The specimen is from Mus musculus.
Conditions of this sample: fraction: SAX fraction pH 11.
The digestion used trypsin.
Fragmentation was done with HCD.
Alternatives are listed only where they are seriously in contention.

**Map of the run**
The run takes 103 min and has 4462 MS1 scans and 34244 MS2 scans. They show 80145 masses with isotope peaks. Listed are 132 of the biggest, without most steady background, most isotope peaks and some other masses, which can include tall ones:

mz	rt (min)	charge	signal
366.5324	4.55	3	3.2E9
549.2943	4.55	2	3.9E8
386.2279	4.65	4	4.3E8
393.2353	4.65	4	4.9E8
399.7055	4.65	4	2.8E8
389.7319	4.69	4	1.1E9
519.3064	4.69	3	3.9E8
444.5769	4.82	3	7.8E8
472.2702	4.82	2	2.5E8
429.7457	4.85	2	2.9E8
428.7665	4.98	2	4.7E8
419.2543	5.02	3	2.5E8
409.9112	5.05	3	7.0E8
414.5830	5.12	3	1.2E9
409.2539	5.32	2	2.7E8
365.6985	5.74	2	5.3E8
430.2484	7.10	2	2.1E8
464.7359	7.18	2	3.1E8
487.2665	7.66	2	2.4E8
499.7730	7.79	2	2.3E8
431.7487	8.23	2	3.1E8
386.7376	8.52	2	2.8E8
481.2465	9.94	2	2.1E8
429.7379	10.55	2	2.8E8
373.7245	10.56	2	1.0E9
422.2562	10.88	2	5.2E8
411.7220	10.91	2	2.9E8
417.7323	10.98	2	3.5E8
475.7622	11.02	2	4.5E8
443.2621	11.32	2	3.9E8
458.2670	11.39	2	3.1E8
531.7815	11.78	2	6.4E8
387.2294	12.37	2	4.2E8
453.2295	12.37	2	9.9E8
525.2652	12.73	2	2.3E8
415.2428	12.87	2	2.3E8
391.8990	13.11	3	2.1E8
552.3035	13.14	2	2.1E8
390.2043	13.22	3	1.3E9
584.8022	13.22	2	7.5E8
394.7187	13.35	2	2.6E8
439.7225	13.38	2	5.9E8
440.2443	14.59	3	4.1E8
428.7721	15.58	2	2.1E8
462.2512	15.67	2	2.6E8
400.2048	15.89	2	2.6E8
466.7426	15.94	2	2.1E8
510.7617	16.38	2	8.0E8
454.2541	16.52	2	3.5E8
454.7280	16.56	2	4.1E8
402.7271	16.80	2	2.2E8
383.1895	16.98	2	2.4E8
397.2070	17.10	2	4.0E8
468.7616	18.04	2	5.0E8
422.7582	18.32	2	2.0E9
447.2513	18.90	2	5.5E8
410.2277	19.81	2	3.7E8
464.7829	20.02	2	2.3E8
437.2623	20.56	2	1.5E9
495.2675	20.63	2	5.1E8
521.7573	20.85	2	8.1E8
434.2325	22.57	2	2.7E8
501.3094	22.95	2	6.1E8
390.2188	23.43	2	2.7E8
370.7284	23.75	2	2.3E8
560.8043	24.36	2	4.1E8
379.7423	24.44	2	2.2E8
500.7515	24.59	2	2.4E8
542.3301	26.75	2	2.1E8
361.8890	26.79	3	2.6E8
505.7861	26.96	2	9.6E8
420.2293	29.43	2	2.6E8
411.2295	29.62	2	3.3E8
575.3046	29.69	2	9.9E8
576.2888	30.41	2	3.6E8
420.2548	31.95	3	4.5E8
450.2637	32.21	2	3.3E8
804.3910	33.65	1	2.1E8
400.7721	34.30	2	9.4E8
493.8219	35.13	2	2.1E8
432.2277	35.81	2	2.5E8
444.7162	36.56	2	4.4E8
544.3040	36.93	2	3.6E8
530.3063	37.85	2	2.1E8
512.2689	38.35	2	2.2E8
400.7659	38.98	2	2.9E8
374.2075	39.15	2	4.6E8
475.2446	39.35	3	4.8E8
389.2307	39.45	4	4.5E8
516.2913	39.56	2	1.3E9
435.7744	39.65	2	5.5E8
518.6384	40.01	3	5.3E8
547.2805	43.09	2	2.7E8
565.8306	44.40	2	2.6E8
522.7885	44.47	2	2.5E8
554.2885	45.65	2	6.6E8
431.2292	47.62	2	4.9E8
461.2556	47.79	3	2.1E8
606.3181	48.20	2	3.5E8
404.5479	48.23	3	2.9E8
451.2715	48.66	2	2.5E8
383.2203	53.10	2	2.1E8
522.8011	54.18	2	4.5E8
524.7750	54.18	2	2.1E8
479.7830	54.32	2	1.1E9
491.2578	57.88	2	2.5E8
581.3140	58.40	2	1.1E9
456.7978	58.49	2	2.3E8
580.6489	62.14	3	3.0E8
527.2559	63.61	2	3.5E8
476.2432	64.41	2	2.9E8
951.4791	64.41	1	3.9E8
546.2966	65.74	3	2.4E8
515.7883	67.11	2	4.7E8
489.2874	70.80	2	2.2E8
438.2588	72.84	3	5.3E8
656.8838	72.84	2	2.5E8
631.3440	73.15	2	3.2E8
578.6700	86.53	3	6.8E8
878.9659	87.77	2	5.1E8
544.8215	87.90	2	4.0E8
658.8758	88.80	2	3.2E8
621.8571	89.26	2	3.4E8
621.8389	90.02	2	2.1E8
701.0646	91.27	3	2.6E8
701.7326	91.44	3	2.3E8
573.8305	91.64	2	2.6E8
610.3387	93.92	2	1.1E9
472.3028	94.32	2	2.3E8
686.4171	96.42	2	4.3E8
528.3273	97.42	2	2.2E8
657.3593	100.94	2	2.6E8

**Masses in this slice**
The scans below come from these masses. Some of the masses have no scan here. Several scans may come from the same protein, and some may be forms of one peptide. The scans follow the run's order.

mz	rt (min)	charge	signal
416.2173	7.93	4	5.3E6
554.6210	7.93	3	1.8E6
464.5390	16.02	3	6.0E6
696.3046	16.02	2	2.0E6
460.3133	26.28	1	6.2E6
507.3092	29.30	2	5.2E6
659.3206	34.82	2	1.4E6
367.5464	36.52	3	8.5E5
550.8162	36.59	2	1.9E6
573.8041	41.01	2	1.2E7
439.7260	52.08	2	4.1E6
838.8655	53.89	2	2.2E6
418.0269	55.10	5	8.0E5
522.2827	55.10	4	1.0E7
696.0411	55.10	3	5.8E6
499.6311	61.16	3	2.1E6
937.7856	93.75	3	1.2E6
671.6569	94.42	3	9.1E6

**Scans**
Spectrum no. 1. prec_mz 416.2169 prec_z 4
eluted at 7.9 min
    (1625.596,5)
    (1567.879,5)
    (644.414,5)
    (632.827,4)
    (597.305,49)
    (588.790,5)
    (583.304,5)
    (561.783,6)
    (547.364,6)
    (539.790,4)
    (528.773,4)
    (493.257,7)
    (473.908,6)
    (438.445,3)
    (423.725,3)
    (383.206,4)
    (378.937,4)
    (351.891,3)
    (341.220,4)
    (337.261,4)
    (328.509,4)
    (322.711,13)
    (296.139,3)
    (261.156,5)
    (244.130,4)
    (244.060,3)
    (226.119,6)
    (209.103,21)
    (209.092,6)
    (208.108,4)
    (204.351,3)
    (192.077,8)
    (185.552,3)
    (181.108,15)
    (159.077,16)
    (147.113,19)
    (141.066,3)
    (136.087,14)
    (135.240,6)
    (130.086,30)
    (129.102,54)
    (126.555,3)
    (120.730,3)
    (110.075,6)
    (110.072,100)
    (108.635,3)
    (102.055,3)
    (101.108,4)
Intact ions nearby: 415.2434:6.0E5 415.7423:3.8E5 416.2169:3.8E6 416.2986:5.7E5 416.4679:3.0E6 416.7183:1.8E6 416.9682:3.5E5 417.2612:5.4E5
Matched peaks:
y1 +K 147.113
y2 +N 261.156
b2 +AH 209.103
b3 +S 296.139
b9^2+ 539.790
b10^2+ +D 597.305
b11^2+ +A 632.827
y1-18 129.102
y1-17 130.086
y2-17 244.130
b10-17^2+ 588.790
a2 181.108
immonium K 101.108
immonium E 102.055
immonium H 110.072
Best hit: AHSERRVLEDAHNK, 0.99

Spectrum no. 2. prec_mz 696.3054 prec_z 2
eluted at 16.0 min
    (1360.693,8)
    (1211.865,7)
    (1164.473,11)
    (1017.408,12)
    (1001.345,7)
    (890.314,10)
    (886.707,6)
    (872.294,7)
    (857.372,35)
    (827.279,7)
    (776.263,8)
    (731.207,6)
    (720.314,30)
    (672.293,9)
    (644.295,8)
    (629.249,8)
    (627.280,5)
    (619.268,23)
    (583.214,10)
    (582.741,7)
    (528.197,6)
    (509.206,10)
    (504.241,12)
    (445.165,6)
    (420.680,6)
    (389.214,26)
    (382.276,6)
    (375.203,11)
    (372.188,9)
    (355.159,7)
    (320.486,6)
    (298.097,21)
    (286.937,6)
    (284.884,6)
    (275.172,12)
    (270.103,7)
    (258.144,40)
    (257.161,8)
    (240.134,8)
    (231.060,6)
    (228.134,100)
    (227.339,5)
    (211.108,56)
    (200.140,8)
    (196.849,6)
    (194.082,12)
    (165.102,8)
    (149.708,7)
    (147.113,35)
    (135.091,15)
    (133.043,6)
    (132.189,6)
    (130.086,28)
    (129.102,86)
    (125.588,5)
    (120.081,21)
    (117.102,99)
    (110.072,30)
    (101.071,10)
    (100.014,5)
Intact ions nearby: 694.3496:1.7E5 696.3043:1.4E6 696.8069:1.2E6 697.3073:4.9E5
Matched peaks:
y1 +K 147.113
y2 +Q 275.172
y3 +N 389.214
y4 +D 504.241
y5 +D 619.268
y6 +T 720.314
y7 +H 857.372
y8 +C(+57.02) 1017.408
y8^2+ 509.206
y9 +F 1164.473
y9^2+ 582.741
b2 +VQ 228.134
b3 +F 375.203
b5 +C(+57.02)H 672.293
y1-18 129.102
y1-17 130.086
y2-18 257.161
y2-17 258.144
y3-17 372.188
y7-17^2+ 420.680
b2-17 211.108
a2 200.140
a5 644.295
internal DD 231.060
internal C(+57.02)H-28 270.103
internal C(+57.02)H 298.097
internal FC(+57.02)H 445.165
immonium Q 101.071
immonium H 110.072
immonium F 120.081
immonium C(cam) 133.043
Best hit: VQFC(+57.02)HTDDNQK, 0.99

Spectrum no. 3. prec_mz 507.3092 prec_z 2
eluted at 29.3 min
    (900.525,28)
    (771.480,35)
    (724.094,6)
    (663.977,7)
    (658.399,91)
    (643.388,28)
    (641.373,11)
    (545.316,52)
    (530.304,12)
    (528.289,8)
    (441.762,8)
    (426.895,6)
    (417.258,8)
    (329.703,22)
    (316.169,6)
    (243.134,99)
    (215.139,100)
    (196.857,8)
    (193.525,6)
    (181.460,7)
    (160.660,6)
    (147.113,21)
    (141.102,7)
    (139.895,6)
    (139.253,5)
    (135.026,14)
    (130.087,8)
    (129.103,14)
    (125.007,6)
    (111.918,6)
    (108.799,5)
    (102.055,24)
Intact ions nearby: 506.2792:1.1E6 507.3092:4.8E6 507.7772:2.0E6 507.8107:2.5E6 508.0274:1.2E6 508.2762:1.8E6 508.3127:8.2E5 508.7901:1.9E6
Matched peaks:
y1 +K 147.113
y3 +NR 417.258
y4 +Q 545.316
y5 +L 658.399
y5^2+ 329.703
y6 +I 771.480
y7 +E 900.525
b2 +LE 243.134
y1-18 129.103
y1-17 130.087
y4-17 528.289
y5-17 641.373
y7-18^2+ 441.762
a2 215.139
immonium E 102.055
Best hit: LEILQNRK, 0.99

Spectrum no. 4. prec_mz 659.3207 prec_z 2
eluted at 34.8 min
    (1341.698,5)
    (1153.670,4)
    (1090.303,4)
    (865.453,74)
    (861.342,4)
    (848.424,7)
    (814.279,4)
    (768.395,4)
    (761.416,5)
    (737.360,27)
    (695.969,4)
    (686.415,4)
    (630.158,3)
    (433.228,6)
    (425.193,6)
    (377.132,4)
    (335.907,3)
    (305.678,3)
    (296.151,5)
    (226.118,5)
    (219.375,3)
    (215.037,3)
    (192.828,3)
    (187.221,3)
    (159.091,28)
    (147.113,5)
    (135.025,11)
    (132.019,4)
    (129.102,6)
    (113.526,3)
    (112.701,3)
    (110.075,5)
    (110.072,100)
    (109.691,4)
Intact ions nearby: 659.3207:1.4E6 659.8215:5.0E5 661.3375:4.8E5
Matched peaks:
y1 +K 147.113
y6 768.395
y7 +P 865.453
y7^2+ 433.228
y1-18 129.102
y7-17 848.424
a3 425.193
internal PQ 226.118
immonium H 110.072
immonium W 159.091
Best hit: (+42.01)-SWHPQYRSSK, 0.90

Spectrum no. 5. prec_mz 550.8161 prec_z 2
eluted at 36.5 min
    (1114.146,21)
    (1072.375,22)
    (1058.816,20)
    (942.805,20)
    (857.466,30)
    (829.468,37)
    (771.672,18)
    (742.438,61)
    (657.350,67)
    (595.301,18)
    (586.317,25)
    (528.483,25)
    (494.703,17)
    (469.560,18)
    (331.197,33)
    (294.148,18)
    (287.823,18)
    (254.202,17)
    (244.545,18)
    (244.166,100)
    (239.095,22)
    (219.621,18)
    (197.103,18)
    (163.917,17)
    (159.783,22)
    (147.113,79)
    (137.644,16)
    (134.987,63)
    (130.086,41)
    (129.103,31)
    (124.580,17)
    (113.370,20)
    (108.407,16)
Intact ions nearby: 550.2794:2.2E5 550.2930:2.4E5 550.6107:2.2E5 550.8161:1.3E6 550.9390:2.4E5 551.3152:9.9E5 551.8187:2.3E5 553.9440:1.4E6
Matched peaks:
y1 +K 147.113
y2 +P 244.166
y3 +S 331.197
b5 586.317
b6 +A 657.350
b8 +IS 857.466
y1-18 129.103
y1-17 130.086
b2-17 197.103
a8 829.468
Best hit: GRMLQAISPK, 0.99

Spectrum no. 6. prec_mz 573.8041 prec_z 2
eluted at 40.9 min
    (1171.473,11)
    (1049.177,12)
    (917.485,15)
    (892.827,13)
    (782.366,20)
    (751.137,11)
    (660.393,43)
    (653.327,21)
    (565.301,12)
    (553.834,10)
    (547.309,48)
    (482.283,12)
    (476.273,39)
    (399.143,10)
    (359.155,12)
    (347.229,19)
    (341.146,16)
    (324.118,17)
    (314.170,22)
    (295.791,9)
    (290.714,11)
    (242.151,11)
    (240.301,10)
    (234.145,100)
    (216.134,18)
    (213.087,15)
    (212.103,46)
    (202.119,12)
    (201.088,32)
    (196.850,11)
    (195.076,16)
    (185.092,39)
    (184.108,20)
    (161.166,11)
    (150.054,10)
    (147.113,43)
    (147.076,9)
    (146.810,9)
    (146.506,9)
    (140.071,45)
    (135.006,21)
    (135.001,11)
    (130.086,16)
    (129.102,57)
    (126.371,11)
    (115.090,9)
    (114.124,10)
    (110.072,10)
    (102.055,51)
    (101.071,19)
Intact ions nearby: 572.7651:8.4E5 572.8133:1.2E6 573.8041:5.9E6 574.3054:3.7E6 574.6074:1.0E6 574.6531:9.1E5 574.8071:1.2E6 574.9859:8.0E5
Matched peaks:
y1 +K 147.113
y2 +S 234.145
y3 +L 347.229
y4 +E 476.273
y5 +A 547.309
y6 +L 660.393
y8 +EQ 917.485
b3 +QTE 359.155
y1-18 129.102
y1-17 130.086
y2-18 216.134
b2-18 212.103
b2-17 213.087
b3-18 341.146
b6-18 653.327
b7-18 782.366
a1 101.071
a2 202.119
internal AE 201.088
internal QL 242.151
internal LAE 314.170
immonium E 102.055
Best hit: QTEQLAELSK, 0.99

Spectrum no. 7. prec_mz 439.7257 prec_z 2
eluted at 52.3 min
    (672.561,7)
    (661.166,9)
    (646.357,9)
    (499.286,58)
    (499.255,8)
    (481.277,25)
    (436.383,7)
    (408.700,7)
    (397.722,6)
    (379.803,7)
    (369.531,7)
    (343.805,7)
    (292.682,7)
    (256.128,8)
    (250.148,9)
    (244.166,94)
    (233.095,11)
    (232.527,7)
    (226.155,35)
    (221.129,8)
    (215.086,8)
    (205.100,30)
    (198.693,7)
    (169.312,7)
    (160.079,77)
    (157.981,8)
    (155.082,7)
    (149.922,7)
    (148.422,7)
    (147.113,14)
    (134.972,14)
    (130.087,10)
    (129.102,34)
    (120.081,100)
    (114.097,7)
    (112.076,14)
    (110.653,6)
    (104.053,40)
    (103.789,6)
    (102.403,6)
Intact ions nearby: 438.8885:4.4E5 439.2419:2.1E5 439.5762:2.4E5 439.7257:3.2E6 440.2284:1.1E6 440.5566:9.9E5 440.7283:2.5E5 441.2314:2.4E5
Matched peaks:
y1 +K 147.113
y2 +P 244.166
y5 +PGT 499.286
y5^2+ 250.148
y6 +F 646.357
b2 +MT 233.095
y1-18 129.102
y1-17 130.087
y2-18 226.155
y5-18 481.277
b2-18 215.086
a2 205.100
internal PG 155.082
internal PGT 256.128
immonium M 104.053
immonium F 120.081
Best hit: MTFPGTPK, 0.95

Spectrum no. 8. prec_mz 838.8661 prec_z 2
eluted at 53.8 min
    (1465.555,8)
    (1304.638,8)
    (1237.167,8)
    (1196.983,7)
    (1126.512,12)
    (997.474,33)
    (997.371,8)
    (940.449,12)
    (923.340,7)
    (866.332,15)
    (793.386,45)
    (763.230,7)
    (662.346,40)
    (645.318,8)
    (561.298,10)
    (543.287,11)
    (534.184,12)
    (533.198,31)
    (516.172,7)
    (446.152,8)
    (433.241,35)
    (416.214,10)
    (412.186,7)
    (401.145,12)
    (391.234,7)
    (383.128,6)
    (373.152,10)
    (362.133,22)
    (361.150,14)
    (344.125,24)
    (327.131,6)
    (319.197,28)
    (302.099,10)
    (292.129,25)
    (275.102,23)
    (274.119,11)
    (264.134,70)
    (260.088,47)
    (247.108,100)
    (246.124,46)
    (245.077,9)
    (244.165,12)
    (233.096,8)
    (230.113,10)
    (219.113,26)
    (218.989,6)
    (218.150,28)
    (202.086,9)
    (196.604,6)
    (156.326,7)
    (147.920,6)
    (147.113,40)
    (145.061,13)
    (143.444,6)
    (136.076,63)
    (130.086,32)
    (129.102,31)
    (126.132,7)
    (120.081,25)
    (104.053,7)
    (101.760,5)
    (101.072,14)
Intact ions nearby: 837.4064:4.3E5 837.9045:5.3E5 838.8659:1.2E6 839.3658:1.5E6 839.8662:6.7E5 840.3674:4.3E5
Matched peaks:
y1 +K 147.113
y2 +A 218.150
y3 +T 319.197
y4 +N 433.241
y5 +Q 561.298
y6 +T 662.346
y7 +M 793.386
y8 +F 940.449
y9 +G 997.474
y10 +E 1126.512
b2 +QY 292.129
y1-18 129.102
y1-17 130.086
y4-17 416.214
y5-18 543.287
y6-17 645.318
b2-18 274.119
b2-17 275.102
b3-18 361.150
b3-17 362.133
b5-18 533.198
b5-17 534.184
b8-18 866.332
b9-18 997.371
a1 101.072
a2 264.134
internal SG 145.061
internal TQ 230.113
internal MT 233.096
internal DE 245.077
internal SGD 260.088
internal GDE 302.099
immonium M 104.053
immonium F 120.081
immonium Y 136.076
Best hit: QYSGDEGFMTQNTAK, 0.99

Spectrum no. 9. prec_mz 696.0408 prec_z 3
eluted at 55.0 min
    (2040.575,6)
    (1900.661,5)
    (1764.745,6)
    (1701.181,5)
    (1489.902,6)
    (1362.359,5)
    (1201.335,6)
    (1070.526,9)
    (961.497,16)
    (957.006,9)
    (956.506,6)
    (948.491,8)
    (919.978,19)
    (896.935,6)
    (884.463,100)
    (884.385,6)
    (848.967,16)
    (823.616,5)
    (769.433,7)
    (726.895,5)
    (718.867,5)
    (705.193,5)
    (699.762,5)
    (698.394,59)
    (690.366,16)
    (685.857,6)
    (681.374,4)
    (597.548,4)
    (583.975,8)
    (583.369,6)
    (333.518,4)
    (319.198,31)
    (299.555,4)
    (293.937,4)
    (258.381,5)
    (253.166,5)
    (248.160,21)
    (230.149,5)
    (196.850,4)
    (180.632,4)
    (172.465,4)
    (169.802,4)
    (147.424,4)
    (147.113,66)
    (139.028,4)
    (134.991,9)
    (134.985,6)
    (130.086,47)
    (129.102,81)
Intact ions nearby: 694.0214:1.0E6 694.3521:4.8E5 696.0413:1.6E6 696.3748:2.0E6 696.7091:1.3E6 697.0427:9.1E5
Matched peaks:
y1 +K 147.113
y2 +T 248.160
y3 +A 319.198
b5 583.369
b6 +D 698.394
b12^2+ 726.895
b15^2+ +LSD 884.463
b16^2+ +A 919.978
y1-18 129.102
y1-17 130.086
y2-18 230.149
y12-18^2+ 685.857
b6-17 681.374
b17-18^2+ 961.497
precursor-17^3+ 690.366
Best hit: KLQGRDLRPVEC(+57.02)LSDATK, 0.90

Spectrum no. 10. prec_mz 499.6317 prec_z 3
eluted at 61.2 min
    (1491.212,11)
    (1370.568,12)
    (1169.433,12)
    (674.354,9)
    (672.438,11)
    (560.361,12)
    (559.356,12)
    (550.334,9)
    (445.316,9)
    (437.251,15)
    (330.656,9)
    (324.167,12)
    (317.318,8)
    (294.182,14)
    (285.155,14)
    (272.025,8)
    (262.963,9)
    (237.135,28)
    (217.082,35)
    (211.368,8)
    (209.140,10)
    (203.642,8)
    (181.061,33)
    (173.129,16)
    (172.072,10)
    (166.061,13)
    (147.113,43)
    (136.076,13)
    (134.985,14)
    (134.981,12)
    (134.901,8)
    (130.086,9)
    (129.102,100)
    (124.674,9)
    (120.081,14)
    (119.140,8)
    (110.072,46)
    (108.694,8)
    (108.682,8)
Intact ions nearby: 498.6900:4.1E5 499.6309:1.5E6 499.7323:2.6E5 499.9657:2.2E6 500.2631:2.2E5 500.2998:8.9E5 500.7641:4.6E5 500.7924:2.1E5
Matched peaks:
y1 +K 147.113
y4 +GIK 445.316
y5 +N 559.356
y6 +I 672.438
b2 +VH 237.135
b3 +S 324.167
b4 +L 437.251
b5 +L 550.334
y1-18 129.102
y1-17 130.086
a2 209.140
internal ING 285.155
immonium H 110.072
Best hit: VHSLLSSTINGIKK, 0.99

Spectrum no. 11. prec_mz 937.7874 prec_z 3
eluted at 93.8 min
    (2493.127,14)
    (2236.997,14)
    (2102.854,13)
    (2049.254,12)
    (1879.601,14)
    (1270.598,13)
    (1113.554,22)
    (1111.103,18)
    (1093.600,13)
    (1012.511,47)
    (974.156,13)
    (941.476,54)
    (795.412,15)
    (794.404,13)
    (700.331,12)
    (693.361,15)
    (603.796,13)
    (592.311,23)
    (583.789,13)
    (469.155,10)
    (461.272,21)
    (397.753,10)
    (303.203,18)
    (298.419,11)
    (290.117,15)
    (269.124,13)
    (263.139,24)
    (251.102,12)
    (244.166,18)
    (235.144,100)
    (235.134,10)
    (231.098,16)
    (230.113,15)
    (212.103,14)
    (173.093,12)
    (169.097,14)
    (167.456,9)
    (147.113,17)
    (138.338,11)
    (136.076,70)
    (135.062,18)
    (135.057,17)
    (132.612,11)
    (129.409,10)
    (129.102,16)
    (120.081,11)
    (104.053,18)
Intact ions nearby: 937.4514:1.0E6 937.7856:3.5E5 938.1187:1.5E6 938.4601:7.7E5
Matched peaks:
y1 +K 147.113
y3 +GV 303.203
y5 +GT 461.272
y6 +M 592.311
y7 +T 693.361
y8 +T 794.404
y9 +F 941.476
y10 +A 1012.511
y11 +T 1113.554
b2 +VY 263.139
y1-18 129.102
a2 235.144
internal TA 173.093
internal TQ-18 212.103
internal TQ 230.113
internal YS 251.102
internal TMG 290.117
immonium M 104.053
immonium F 120.081
immonium Y 136.076
y8 isotope 795.412
Best hit: VYSTNGLTTQTMGASGQTAFTTMGTGVK picked at isotope +1, 0.90

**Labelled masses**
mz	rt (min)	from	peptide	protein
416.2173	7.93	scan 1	AHSERRVLEDAHNK	Myo5b
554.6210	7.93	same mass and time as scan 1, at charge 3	AHSERRVLEDAHNK	Myo5b
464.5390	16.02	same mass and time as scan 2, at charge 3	VQFC(+57.02)HTDDNQK	Dsc2
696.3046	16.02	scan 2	VQFC(+57.02)HTDDNQK	Dsc2
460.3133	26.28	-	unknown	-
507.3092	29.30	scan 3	LEILQNRK	Gsdmc2 (or a close relative)
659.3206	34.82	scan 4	(+42.01)-SWHPQYRSSK	Coro2a
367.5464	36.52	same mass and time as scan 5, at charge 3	GRMLQAISPK	Pcyt1a
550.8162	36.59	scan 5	GRMLQAISPK	Pcyt1a
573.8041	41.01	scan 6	QTEQLAELSK	Gsdmc2
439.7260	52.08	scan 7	MTFPGTPK	Gsdmc2 (or a close relative)
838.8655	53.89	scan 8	QYSGDEGFMTQNTAK	Myo5b
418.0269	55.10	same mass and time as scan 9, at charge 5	KLQGRDLRPVEC(+57.02)LSDATK	Gsdmc2 (or a close relative)
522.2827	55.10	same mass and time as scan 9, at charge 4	KLQGRDLRPVEC(+57.02)LSDATK	Gsdmc2 (or a close relative)
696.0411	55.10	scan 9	KLQGRDLRPVEC(+57.02)LSDATK	Gsdmc2 (or a close relative)
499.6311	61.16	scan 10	VHSLLSSTINGIKK	Myo5b
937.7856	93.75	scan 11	VYSTNGLTTQTMGASGQTAFTTMGTGVK picked at isotope +1	Dsc2
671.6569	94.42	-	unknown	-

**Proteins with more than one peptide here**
- Scans 1, 8 and 10: 3 peptides of Unconventional myosin-Vb (Myo5b, P21271). These scans cover residues 996-1009, 1491-1504 and 1532-1546 of its 1818 residues.
- Scans 2 and 11: 2 peptides of Desmocollin-2 (Dsc2, P55292). These scans cover residues 750-777 and 839-849 of its 902 residues.
- Scans 3, 6, 7 and 9: 4 peptides of Gasdermin-C2 (Gsdmc2, Q2KHK6). These scans cover residues 15-32, 123-130, 229-236 and 283-292 of its 480 residues. 3 of the peptides could also come from a close relative.